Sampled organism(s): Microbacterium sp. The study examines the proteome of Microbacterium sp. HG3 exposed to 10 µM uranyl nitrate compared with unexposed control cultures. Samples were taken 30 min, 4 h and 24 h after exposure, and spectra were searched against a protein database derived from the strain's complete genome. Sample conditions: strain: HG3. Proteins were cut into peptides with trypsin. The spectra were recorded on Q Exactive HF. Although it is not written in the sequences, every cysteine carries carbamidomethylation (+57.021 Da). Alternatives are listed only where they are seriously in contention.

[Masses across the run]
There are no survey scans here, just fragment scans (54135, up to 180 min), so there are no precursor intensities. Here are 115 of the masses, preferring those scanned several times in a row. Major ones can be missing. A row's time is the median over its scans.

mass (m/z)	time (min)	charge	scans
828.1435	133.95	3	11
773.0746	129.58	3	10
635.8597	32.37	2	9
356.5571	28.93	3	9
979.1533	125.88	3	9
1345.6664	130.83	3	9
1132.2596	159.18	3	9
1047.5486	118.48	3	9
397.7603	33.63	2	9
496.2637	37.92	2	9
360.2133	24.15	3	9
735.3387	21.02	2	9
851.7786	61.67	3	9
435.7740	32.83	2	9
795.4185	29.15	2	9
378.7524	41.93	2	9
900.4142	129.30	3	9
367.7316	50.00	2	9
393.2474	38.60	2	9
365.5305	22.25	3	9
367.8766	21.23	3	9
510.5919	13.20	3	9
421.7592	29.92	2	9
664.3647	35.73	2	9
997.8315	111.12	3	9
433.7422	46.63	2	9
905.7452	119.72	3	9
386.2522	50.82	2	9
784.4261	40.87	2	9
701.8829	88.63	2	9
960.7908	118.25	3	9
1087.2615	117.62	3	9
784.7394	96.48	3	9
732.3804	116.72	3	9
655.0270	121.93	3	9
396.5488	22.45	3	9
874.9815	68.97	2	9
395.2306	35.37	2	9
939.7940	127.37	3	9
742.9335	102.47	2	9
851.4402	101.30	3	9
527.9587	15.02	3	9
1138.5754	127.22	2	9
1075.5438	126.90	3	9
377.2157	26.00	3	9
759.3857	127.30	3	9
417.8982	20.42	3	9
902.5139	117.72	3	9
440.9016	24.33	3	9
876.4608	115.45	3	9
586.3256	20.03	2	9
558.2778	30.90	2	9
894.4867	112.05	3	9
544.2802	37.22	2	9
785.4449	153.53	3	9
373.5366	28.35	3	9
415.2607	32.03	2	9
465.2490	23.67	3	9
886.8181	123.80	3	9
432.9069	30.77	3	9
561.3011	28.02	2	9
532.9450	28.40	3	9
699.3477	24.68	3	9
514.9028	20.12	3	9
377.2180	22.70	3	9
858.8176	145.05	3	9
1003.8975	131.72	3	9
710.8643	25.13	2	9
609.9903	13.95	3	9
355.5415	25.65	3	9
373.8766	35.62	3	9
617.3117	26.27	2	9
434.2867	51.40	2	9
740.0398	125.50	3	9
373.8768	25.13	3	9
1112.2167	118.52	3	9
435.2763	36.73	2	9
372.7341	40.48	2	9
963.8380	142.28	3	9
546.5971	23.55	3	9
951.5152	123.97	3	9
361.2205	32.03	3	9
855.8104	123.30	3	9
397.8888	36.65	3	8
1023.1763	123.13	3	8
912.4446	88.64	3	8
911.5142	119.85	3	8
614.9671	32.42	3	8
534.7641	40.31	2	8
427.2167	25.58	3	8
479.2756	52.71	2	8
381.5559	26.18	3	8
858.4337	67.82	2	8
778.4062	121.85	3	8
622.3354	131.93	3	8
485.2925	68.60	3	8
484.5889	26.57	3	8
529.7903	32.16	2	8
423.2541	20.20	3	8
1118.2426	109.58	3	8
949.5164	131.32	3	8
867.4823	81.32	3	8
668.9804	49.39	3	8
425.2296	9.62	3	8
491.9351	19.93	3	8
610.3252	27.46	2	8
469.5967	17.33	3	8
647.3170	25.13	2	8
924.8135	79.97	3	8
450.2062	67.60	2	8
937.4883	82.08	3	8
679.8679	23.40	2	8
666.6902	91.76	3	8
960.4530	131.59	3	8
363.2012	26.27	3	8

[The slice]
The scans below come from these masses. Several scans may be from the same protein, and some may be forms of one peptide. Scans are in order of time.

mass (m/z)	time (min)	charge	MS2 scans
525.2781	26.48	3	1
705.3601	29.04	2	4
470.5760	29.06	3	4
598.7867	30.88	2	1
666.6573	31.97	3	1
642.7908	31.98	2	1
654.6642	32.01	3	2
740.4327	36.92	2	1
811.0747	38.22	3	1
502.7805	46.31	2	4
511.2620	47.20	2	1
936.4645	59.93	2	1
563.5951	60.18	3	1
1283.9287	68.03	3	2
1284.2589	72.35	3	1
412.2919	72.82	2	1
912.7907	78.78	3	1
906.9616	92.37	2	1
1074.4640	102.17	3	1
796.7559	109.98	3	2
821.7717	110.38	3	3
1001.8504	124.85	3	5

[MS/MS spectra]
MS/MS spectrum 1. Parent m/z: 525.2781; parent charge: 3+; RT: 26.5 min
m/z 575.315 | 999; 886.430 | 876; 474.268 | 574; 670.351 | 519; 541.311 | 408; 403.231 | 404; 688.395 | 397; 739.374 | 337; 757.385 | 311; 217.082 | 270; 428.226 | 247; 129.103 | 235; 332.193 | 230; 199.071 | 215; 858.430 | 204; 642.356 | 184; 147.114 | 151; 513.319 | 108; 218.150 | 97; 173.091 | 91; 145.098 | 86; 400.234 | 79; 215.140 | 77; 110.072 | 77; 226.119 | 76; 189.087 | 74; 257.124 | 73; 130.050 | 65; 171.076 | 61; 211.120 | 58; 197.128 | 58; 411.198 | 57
Interpretation: AREALESELTAANAK, probability 0.99
Source protein: Cell division initiation protein (NMQ05_02775, A0ACD4B890, Microbacterium maritypicum)
Peak identities: 147.114 -> y1 +K | 218.150 -> y2 +A | 332.193 -> y3 +N | 403.231 -> y4 +A | 474.268 -> y5 +A | 575.315 -> y6 +T | 688.395 -> y7 +L | 428.226 -> b4 | 541.311 -> b5 +L | 670.351 -> b6 +E | 757.385 -> b7 +S | 886.430 -> b8 +E | 129.103 -> y1-H2O | 211.120 -> b2-NH3 | 411.198 -> b4-NH3 | 739.374 -> b7-H2O | 400.234 -> a4 | 513.319 -> a5 | 642.356 -> a6 | 858.430 -> a8 | 145.098 -> int. TA-CO | 173.091 -> int. TA | 189.087 -> int. ES-CO | 197.128 -> int. LT-H2O | 199.071 -> int. ES-H2O | 215.140 -> int. LT | 217.082 -> int. ES | 257.124 -> int. AAN

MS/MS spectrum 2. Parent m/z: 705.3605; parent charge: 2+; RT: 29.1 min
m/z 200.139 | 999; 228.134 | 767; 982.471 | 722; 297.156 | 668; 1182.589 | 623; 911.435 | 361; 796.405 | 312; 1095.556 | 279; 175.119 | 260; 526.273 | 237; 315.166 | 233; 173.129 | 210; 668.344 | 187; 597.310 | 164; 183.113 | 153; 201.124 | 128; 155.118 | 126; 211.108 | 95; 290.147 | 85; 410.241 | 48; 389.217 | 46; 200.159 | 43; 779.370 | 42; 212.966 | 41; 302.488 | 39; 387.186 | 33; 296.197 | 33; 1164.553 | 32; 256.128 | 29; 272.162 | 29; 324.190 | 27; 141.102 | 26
Interpretation: NLSIADQAAHVDR, probability 0.99
Source protein: IMP dehydrogenase (guaB, A0ACD4B9H0, Microbacterium maritypicum)
Peak identities: 175.119 -> y1 +R | 290.147 -> y2 +D | 389.217 -> y3 +V | 526.273 -> y4 +H | 597.310 -> y5 +A | 668.344 -> y6 +A | 796.405 -> y7 +Q | 911.435 -> y8 +D | 982.471 -> y9 +A | 1095.556 -> y10 +I | 1182.589 -> y11 +S | 228.134 -> b2 +NL | 315.166 -> b3 +S | 211.108 -> b2-NH3 | 297.156 -> b3-H2O | 410.241 -> b4-H2O | 200.139 -> a2 | 173.129 -> int. LS-CO | 183.113 -> int. LS-H2O | 201.124 -> int. LS | 272.162 -> int. SIA | 387.186 -> int. SIAD

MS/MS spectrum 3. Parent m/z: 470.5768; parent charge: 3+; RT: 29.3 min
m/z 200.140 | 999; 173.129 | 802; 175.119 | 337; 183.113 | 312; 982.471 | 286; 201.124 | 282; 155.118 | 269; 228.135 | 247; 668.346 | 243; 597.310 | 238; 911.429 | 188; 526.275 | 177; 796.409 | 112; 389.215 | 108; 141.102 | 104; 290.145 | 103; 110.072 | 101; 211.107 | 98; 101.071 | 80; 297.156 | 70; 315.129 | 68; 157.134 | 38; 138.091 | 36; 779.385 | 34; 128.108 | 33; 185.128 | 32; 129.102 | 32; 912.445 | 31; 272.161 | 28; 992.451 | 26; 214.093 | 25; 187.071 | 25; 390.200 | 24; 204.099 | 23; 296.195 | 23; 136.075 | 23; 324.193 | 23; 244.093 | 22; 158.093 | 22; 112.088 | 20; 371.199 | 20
The same neutral mass as scan 2, at another charge and at about the same time. Shared peaks include that scan's y2, y3, y4, y5, y6, y7, y8 and y9.
Interpretation: NLSIADQAAHVDR, probability 0.99
Source protein: IMP dehydrogenase (guaB, A0ACD4B9H0, Microbacterium maritypicum)
Peak identities: 175.119 -> y1 +R | 290.145 -> y2 +D | 389.215 -> y3 +V | 526.275 -> y4 +H | 597.310 -> y5 +A | 668.346 -> y6 +A | 796.409 -> y7 +Q | 911.429 -> y8 +D | 982.471 -> y9 +A | 228.135 -> b2 +NL | 158.093 -> y1-NH3 | 371.199 -> y3-H2O | 779.385 -> y7-NH3 | 390.200 -> y7-NH3++ | 211.107 -> b2-NH3 | 297.156 -> b3-H2O | 200.140 -> a2 | 157.134 -> int. IA-CO | 173.129 -> int. LS-CO | 183.113 -> int. LS-H2O | 185.128 -> int. IA | 187.071 -> int. AD | 201.124 -> int. LS | 244.093 -> int. DQ | 272.161 -> int. SIA | 315.129 -> int. ADQ | 101.071 -> imm Q | 110.072 -> imm H | 112.088 -> imm R-NH3

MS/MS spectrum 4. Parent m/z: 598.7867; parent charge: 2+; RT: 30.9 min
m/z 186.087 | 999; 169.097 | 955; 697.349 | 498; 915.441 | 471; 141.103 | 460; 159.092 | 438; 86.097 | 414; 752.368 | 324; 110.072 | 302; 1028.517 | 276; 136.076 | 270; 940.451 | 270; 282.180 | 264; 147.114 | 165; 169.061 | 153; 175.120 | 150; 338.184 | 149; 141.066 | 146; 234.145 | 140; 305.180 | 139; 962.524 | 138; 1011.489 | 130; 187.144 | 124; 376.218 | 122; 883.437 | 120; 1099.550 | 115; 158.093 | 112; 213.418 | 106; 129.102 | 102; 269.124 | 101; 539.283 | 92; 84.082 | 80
Interpretation: ANAGWSAYAASK, probability 0.99
Source protein: Short chain dehydrogenase (MLI01_09580, A0A4Y4B860, Microbacterium maritypicum)
Peak identities: 147.114 -> y1 +K | 234.145 -> y2 +S | 305.180 -> y3 +A | 376.218 -> y4 +A | 539.283 -> y5 +Y | 697.349 -> y7 +SA | 883.437 -> y8 +W | 940.451 -> y9 +G | 1011.489 -> y10 +A | 186.087 -> b2 +AN | 129.102 -> y1-H2O | 169.061 -> b2-NH3 | 158.093 -> a2 | 84.082 -> imm K-NH3 | 136.076 -> imm Y | 159.092 -> imm W

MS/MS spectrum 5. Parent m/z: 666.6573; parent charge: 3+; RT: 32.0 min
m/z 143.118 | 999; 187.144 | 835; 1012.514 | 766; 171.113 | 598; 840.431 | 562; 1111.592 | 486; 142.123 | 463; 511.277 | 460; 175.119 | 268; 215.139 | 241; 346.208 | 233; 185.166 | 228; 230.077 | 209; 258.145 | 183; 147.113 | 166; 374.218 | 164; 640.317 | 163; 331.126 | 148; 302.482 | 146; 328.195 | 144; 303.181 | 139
Interpretation: ITDDANEQVTASLEHAQR, probability 0.99
Source protein: Cell division initiation protein (NMQ05_02775, A0ACD4B890, Microbacterium maritypicum) (or a close relative)
Peak identities: 175.119 -> y1 +R | 303.181 -> y2 +Q | 374.218 -> y3 +A | 511.277 -> y4 +H | 640.317 -> y5 +E | 840.431 -> y7 +SL | 1012.514 -> y9 +TA | 1111.592 -> y10 +V | 215.139 -> b2 +IT | 187.144 -> a2

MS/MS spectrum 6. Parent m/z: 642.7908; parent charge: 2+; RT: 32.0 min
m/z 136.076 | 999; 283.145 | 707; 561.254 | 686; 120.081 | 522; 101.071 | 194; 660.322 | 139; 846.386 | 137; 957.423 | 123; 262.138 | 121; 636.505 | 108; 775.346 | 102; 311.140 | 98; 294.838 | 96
Interpretation: YFQADVPSDDK, probability 0.99
Source protein: IMP dehydrogenase (guaB, A0ACD4B9H0, Microbacterium maritypicum)
Peak identities: 262.138 -> y2 +DK | 561.254 -> y5 +PSD | 660.322 -> y6 +V | 775.346 -> y7 +D | 846.386 -> y8 +A | 311.140 -> b2 +YF | 957.423 -> y9-NH3 | 283.145 -> a2 | 101.071 -> imm Q | 120.081 -> imm F | 136.076 -> imm Y

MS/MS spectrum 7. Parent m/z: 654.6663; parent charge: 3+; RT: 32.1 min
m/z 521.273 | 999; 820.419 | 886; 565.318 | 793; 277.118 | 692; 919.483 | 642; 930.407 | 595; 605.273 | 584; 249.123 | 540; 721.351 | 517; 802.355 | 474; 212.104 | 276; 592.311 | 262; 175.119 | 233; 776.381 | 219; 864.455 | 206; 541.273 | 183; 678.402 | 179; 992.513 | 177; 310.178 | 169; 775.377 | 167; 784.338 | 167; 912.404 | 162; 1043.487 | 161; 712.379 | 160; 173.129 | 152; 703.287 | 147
Interpretation: ESHPHDVQIVVEAPNYK, probability 0.90
Source protein: IMP dehydrogenase (guaB, A0ACD4B9H0, Microbacterium maritypicum)
Peak identities: 310.178 -> y2 +YK | 521.273 -> y4 +PN | 592.311 -> y5 +A | 721.351 -> y6 +E | 820.419 -> y7 +V | 919.483 -> y8 +V | 703.287 -> b6 | 802.355 -> b7 +V | 930.407 -> b8 +Q | 1043.487 -> b9 +I | 864.455 -> y15-H2O++ | 784.338 -> b7-H2O | 912.404 -> b8-H2O | 212.104 -> int. PN

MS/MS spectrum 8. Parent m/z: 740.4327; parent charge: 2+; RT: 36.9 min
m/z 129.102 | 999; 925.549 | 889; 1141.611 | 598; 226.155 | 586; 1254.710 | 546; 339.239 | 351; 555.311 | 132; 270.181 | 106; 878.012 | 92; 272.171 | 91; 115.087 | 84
Interpretation: PKISEPLTQTLPR, probability 0.90
Peak identities: 272.171 -> y2 +PR | 925.549 -> y8 | 1141.611 -> y10 +SE | 1254.710 -> y11 +I | 226.155 -> b2 +PK | 339.239 -> b3 +I | 555.311 -> b5 +SE

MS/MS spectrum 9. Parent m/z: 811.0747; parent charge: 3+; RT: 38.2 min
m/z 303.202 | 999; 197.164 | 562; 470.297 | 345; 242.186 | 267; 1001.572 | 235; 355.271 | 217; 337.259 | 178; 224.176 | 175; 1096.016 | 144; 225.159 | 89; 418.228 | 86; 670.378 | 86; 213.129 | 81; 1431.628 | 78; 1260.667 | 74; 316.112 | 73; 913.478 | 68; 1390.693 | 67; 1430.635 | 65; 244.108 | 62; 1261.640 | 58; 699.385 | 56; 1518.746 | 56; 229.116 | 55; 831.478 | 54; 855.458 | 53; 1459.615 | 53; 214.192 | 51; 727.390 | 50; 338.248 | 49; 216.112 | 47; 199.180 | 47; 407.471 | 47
Interpretation: none found

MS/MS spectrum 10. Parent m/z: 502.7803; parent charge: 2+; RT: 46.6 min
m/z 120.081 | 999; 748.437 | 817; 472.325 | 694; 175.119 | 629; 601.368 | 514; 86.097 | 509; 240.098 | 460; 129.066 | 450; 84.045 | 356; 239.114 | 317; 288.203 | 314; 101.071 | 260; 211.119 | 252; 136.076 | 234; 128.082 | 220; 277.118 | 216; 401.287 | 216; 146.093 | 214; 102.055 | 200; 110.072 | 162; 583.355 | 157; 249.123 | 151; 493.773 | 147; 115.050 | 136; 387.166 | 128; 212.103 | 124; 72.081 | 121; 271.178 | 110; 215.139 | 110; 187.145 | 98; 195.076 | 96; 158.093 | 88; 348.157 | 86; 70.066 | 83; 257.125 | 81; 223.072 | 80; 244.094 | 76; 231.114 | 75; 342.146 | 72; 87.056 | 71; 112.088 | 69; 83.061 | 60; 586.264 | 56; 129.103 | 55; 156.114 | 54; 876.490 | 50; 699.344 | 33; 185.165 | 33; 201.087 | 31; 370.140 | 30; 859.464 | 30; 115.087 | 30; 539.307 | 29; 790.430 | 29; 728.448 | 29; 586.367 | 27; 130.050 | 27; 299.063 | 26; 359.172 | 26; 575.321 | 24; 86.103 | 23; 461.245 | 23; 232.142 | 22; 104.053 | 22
Interpretation: QQFEAILR, probability 0.99
Source protein: Cell division initiation protein (NMQ05_02775, A0ACD4B890, Microbacterium maritypicum)
Peak identities: 175.119 -> y1 +R | 288.203 -> y2 +L | 401.287 -> y3 +I | 472.325 -> y4 +A | 601.368 -> y5 +E | 748.437 -> y6 +F | 876.490 -> y7 +Q | 257.125 -> b2 +QQ | 158.093 -> y1-NH3 | 271.178 -> y2-NH3 | 583.355 -> y5-H2O | 859.464 -> y7-NH3 | 239.114 -> b2-H2O | 240.098 -> b2-NH3 | 387.166 -> b3-NH3 | 586.264 -> b5-H2O | 699.344 -> b6-H2O | 101.071 -> a1 | 493.773 -> p-H2O++ | 201.087 -> int. EA | 249.123 -> int. FE-CO | 277.118 -> int. FE | 348.157 -> int. FEA | 84.045 -> imm E-H2O | 86.097 -> imm L/I | 102.055 -> imm E | 112.088 -> imm R-NH3 | 120.081 -> imm F

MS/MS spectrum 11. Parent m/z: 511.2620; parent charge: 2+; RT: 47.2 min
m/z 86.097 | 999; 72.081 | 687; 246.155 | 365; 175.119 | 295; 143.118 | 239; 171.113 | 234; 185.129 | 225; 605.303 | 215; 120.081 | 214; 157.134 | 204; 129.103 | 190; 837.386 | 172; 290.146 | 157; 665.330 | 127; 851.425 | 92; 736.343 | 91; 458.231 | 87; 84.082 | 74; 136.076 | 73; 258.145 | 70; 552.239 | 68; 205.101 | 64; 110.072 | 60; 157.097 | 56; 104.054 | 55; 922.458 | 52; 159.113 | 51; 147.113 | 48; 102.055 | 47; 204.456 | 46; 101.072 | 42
Interpretation: LATMFPDAR, probability 0.99
Peak identities: 175.119 -> y1 +R | 246.155 -> y2 +A | 458.231 -> y4 +PD | 605.303 -> y5 +F | 736.343 -> y6 +M | 837.386 -> y7 +T | 185.129 -> b2 +LA | 157.134 -> a2 | 86.097 -> imm L/I | 104.054 -> imm M | 120.081 -> imm F

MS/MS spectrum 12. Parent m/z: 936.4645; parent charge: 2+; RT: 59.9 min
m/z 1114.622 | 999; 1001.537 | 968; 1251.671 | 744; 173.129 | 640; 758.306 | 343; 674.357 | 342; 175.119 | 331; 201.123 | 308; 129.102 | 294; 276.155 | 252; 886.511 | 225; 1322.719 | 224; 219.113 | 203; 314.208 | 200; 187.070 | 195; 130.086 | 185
Interpretation: ADESFAHIDVIGGNVATR, probability 0.90
Source protein: a variant or close relative of IMP dehydrogenase (guaB, A0ACD4B9H0, Microbacterium maritypicum)
Peak identities: 175.119 -> y1 +R | 674.357 -> y7 | 886.511 -> y9 +VI | 1001.537 -> y10 +D | 1114.622 -> y11 +I | 1251.671 -> y12 +H | 1322.719 -> y13 +A | 187.070 -> b2 +AD | 758.306 -> b7 | 219.113 -> int. FA

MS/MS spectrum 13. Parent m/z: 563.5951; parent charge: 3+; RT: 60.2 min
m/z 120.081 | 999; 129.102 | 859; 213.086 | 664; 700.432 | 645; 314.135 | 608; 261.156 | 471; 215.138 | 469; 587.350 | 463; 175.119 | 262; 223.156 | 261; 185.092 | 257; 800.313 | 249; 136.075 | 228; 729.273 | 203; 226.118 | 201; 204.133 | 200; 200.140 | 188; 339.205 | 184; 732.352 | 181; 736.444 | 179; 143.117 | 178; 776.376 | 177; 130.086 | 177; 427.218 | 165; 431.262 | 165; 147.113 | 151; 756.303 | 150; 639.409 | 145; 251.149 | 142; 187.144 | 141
Interpretation: unassigned

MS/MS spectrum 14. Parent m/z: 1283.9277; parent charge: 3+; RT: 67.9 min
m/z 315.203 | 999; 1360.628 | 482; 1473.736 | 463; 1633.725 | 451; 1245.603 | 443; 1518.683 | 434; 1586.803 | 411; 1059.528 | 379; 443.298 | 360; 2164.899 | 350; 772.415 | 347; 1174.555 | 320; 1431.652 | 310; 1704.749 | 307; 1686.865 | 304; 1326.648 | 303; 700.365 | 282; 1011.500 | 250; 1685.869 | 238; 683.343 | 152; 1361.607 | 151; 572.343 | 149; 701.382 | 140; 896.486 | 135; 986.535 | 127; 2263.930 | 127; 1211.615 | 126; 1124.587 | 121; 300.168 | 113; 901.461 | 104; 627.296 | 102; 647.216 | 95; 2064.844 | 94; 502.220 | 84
Interpretation: VVDSNGKPVDLSDFIVTDDEADSADADSAEAEEKPAK, probability 0.99
Peak identities: 315.203 -> y3 +PAK | 443.298 -> y4 +K | 572.343 -> y5 +E | 701.382 -> y6 +E | 772.415 -> y7 +A | 901.461 -> y8 +E | 1059.528 -> y10 +SA | 1174.555 -> y11 +D | 1245.603 -> y12 +A | 1360.628 -> y13 +D | 1431.652 -> y14 +A | 1518.683 -> y15 +S | 1633.725 -> y16 +D | 1704.749 -> y17 +A | 2164.899 -> y21 | 2263.930 -> y22 +V | 700.365 -> b7 | 896.486 -> b9 +PV | 1011.500 -> b10 +D | 1124.587 -> b11 +L | 1211.615 -> b12 +S | 1326.648 -> b13 +D | 1473.736 -> b14 +F | 1586.803 -> b15 +I | 1685.869 -> b16 +V | 683.343 -> b7-NH3 | 300.168 -> int. NGK | 627.296 -> int. PVDLSD | 1686.865 -> b16 M+1

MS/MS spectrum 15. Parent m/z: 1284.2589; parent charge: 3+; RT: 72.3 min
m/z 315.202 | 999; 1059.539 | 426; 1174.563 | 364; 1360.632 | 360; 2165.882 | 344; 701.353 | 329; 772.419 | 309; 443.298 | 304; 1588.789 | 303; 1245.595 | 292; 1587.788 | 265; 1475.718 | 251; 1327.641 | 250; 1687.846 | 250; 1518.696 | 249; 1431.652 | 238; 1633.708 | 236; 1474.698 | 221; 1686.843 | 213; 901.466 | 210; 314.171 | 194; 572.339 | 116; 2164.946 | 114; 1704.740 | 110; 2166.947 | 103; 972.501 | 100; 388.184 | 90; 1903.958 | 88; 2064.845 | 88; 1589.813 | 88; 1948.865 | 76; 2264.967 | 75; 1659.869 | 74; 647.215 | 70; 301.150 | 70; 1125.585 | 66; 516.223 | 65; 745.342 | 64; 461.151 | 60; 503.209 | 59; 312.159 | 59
Relative to scan 14, this peptide measures about 0.99 Da heavier. Shared peaks include scan 14's y10, y11, y12, y13, y14, y15, y16 and y17. Shifted by that mass: scan 14's b7 to 701.353, b11 to 1125.585, b13 to 1327.641, b14 to 1474.698, b15 to 1587.788.
Interpretation: VVDSN(+0.98)GKPVDLSDFIVTDDEADSADADSAEAEEKPAK, probability 0.95
Peak identities: 315.202 -> y3 +PAK | 443.298 -> y4 +K | 572.339 -> y5 +E | 772.419 -> y7 +AE | 901.466 -> y8 +E | 972.501 -> y9 +A | 1059.539 -> y10 +S | 1174.563 -> y11 +D | 1245.595 -> y12 +A | 1360.632 -> y13 +D | 1431.652 -> y14 +A | 1518.696 -> y15 +S | 1633.708 -> y16 +D | 1704.740 -> y17 +A | 314.171 -> b3 +VVD | 516.223 -> b5 +SN(+0.98) | 701.353 -> b7 +GK | 1125.585 -> b11 | 1327.641 -> b13 +SD | 1474.698 -> b14 +F | 1587.788 -> b15 +I | 1686.843 -> b16 +V | 301.150 -> int. N(+0.98)GK | 388.184 -> int. SN(+0.98)GK | 461.151 -> int. TDDE | 1588.789 -> b15 M+1 | 1687.846 -> b16 M+1

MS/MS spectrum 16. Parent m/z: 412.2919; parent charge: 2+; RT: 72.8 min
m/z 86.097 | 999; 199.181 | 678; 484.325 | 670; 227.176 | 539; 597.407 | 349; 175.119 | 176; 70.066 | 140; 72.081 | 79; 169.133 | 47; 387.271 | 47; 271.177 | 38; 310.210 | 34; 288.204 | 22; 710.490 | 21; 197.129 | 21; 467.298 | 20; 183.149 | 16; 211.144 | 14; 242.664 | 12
Interpretation: LLLPVLR, probability 0.98
Source protein: Short chain dehydrogenase (MLI01_09580, A0A4Y4B860, Microbacterium maritypicum)
Peak identities: 175.119 -> y1 +R | 288.204 -> y2 +L | 387.271 -> y3 +V | 484.325 -> y4 +P | 242.664 -> y4++ | 597.407 -> y5 +L | 710.490 -> y6 +L | 227.176 -> b2 +LL | 271.177 -> y2-NH3 | 467.298 -> y4-NH3 | 199.181 -> a2 | 169.133 -> int. PV-CO | 183.149 -> int. LP-CO | 197.129 -> int. PV | 211.144 -> int. LP | 310.210 -> int. LPV | 70.066 -> imm P | 72.081 -> imm V | 86.097 -> imm L/I

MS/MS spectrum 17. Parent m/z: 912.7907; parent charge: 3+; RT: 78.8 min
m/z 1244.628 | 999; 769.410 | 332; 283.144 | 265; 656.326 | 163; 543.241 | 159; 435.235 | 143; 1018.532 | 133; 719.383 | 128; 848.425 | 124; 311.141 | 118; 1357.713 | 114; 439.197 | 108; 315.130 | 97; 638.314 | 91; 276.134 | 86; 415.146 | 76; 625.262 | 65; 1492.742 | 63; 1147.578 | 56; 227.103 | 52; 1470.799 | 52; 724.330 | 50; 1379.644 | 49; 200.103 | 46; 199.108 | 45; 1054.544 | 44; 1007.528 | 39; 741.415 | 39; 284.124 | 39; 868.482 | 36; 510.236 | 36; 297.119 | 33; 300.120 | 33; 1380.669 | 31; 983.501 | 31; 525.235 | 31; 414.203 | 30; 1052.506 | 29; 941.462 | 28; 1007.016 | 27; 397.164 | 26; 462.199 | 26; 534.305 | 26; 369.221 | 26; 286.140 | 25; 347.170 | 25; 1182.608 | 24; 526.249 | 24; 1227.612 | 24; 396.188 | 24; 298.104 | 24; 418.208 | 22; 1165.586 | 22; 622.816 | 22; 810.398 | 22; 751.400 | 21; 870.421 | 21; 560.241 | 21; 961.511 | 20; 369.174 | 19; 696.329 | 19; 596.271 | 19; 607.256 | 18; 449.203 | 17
Interpretation: YFQADVPSDDKLIPEGIEGQVPYR, probability 0.99
Source protein: IMP dehydrogenase (guaB, A0ACD4B9H0, Microbacterium maritypicum)
Peak identities: 435.235 -> y3 +PYR | 534.305 -> y4 +V | 719.383 -> y6 +GQ | 848.425 -> y7 +E | 961.511 -> y8 +I | 1018.532 -> y9 +G | 1147.578 -> y10 +E | 1244.628 -> y11 +P | 622.816 -> y11++ | 1357.713 -> y12 +I | 1470.799 -> y13 +L | 1007.016 -> y18++ | 311.141 -> b2 +YF | 439.197 -> b3 +Q | 510.236 -> b4 +A | 625.262 -> b5 +D | 724.330 -> b6 +V | 1379.644 -> b12 | 1492.742 -> b13 +I | 418.208 -> y3-NH3 | 1227.612 -> y11-NH3 | 607.256 -> b5-H2O | 283.144 -> a2 | 199.108 -> int. PE-CO | 200.103 -> int. QA | 227.103 -> int. PE | 276.134 -> int. FQ | 284.124 -> int. PEG | 286.140 -> int. ADV | 300.120 -> int. PSD | 315.130 -> int. QAD | 347.170 -> int. FQA | 415.146 -> int. PSDD | 462.199 -> int. FQAD | 526.249 -> int. PEGIE | 543.241 -> int. PSDDK | 656.326 -> int. PSDDKL

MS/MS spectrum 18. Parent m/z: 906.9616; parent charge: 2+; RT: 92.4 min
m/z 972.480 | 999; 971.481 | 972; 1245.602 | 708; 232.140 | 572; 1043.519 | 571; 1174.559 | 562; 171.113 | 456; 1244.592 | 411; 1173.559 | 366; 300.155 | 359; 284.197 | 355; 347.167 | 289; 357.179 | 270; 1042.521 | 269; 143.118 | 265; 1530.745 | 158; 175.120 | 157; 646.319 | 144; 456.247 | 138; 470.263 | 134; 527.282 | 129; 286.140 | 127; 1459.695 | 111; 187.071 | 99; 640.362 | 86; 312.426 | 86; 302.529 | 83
Interpretation: AVIADVAMAPIDLADDGR, probability 0.99
Peak identities: 175.120 -> y1 +R | 232.140 -> y2 +G | 347.167 -> y3 +D | 646.319 -> y6 +LAD | 971.481 -> y9 +PID | 1042.521 -> y10 +A | 1173.559 -> y11 +M | 1244.592 -> y12 +A | 171.113 -> b2 +AV | 284.197 -> b3 +I | 470.263 -> b5 +AD | 640.362 -> b7 +VA | 143.118 -> a2 | 187.071 -> int. AD | 286.140 -> int. ADV | 300.155 -> int. IAD | 357.179 -> int. ADVA | 972.480 -> y9 M+1

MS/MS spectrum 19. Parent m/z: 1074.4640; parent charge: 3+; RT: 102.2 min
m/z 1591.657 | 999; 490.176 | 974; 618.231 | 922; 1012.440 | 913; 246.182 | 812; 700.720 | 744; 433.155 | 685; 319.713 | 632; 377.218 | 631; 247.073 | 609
Interpretation: MDWGQPLFGYDFGDPDSRNDDDSAAAMVK via the M+1 peak, probability 0.60; or other, probability 0.40
Peak identities: 246.182 -> y2 +VK | 377.218 -> y3 +M | 247.073 -> b2 +MD | 433.155 -> b3 +W | 490.176 -> b4 +G | 618.231 -> b5 +Q

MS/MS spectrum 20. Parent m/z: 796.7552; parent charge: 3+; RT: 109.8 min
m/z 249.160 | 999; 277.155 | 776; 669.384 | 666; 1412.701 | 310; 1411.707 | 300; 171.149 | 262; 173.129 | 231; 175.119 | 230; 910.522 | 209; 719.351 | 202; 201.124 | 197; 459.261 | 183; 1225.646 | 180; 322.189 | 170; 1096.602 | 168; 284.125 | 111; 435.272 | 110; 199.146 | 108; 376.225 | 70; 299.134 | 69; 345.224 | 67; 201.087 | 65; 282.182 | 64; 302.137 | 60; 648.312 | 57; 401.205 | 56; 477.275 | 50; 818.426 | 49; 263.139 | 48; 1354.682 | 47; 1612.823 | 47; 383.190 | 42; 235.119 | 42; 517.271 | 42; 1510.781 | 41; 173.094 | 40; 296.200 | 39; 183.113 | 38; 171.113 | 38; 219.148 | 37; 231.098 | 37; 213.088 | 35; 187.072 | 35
Interpretation: unknown
Some peaks fit a peptide that may have been co-isolated: YLVTVAETVGEEWLQPHLFR [z=3] - 175.119 -> y1 | 277.155 -> b2 | 322.189 -> y2 | 376.225 -> b3 | 435.272 -> y3 | 669.384 -> y5 | 910.522 -> y7 | 1096.602 -> y8 | 1225.646 -> y9 | 1354.682 -> y10 | 1411.707 -> y11 | 1510.781 -> y12

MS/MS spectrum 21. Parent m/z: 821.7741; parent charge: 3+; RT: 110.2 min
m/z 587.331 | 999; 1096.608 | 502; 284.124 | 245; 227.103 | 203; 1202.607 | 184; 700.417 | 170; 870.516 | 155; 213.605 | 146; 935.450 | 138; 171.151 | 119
Interpretation: ALAGGEDHALLATFPEGLLPPAFR, probability 0.40; or AIAGGEDHALLATFPEGLLPPAFR, probability 0.15; or other, probability 0.45
Peak identities, taking the likeliest candidate: 587.331 -> y5 | 700.417 -> y6 +L | 870.516 -> y8 +GL | 1096.608 -> y10 +PE | 935.450 -> b10 | 1202.607 -> b13-H2O | 227.103 -> int. PE | 284.124 -> int. PEG

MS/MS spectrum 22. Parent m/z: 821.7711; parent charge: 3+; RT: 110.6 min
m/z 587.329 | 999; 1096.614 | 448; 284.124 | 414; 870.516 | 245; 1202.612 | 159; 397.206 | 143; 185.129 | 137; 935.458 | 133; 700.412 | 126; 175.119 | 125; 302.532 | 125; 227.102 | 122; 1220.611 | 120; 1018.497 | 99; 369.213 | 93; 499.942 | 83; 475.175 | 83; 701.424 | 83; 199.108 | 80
Interpretation: ALAGGEDHALLATFPEGLLPPAFR, probability 0.60; or AIAGGEDHALLATFPEGLLPPAFR, probability 0.25
Peak identities, taking the likeliest candidate: 175.119 -> y1 +R | 587.329 -> y5 | 700.412 -> y6 +L | 870.516 -> y8 +GL | 1096.614 -> y10 +PE | 185.129 -> b2 +AL | 935.458 -> b10 | 1220.611 -> b13 +LAT | 1202.612 -> b13-H2O | 199.108 -> int. PE-CO | 227.102 -> int. PE | 284.124 -> int. PEG | 397.206 -> int. PEGL

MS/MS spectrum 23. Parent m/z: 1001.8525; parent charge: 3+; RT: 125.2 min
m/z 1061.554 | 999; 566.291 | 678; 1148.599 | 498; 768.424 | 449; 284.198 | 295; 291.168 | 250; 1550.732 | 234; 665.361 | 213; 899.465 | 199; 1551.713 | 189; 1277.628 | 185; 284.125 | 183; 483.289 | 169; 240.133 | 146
Interpretation: ALVAGADAVMLGSLLAGTDESPGEIVFQSGK, probability 0.90
Source protein: IMP dehydrogenase (guaB, A0ACD4B9H0, Microbacterium maritypicum)
Peak identities: 291.168 -> y3 +SGK | 566.291 -> y5 +FQ | 665.361 -> y6 +V | 1061.554 -> y10 | 1148.599 -> y11 +S | 1277.628 -> y12 +E | 1550.732 -> y15 +GTD | 284.198 -> b3 +ALV | 483.289 -> b6 +AGA | 768.424 -> b9 +DAV | 899.465 -> b10 +M | 284.125 -> int. PGE

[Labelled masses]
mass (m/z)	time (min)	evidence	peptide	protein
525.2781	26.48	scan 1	AREALESELTAANAK	Cell division initiation protein (A0ACD4B890)
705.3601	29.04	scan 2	NLSIADQAAHVDR	guaB
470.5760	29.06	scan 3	NLSIADQAAHVDR	guaB
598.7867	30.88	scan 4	ANAGWSAYAASK	Short chain dehydrogenase (A0A4Y4B860)
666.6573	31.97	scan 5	ITDDANEQVTASLEHAQR	Cell division initiation protein (A0ACD4B890) (or a close relative)
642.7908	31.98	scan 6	YFQADVPSDDK	guaB
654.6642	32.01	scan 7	ESHPHDVQIVVEAPNYK	guaB
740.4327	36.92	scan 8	PKISEPLTQTLPR	-
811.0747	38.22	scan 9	unknown	-
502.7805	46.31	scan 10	QQFEAILR	Cell division initiation protein (A0ACD4B890)
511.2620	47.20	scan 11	LATMFPDAR	-
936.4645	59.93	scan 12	ADESFAHIDVIGGNVATR	a variant or close relative of guaB
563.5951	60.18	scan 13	unknown	-
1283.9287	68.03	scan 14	VVDSNGKPVDLSDFIVTDDEADSADADSAEAEEKPAK	-
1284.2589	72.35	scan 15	VVDSN(+0.98)GKPVDLSDFIVTDDEADSADADSAEAEEKPAK	-
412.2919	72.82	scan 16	LLLPVLR	Short chain dehydrogenase (A0A4Y4B860)
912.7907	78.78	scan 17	YFQADVPSDDKLIPEGIEGQVPYR	guaB
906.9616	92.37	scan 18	AVIADVAMAPIDLADDGR	-
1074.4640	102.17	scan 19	MDWGQPLFGYDFGDPDSRNDDDSAAAMVK via the M+1 peak (uncertain)	-
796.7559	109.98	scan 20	unknown	-
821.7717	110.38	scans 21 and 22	ALAGGEDHALLATFPEGLLPPAFR (I or L uncertain)	-
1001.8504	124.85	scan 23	ALVAGADAVMLGSLLAGTDESPGEIVFQSGK	guaB

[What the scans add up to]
- Scans 1, 5 and 10: 3 peptides of Cell division initiation protein (NMQ05_02775, A0ACD4B890, Microbacterium maritypicum). These scans cover residues 85-99, 129-136 and 294-311 of its 467 residues. 1 of the peptides could also come from a close relative.
- Scans 2, 3, 6, 7, 12, 17 and 23: 6 peptides of IMP dehydrogenase (guaB, A0ACD4B9H0, Microbacterium maritypicum) or of its close relatives.
- Scans 4 and 16: 2 peptides of Short chain dehydrogenase (MLI01_09580, A0A4Y4B860, Microbacterium maritypicum). These scans cover residues 114-120 and 137-148 of its 229 residues.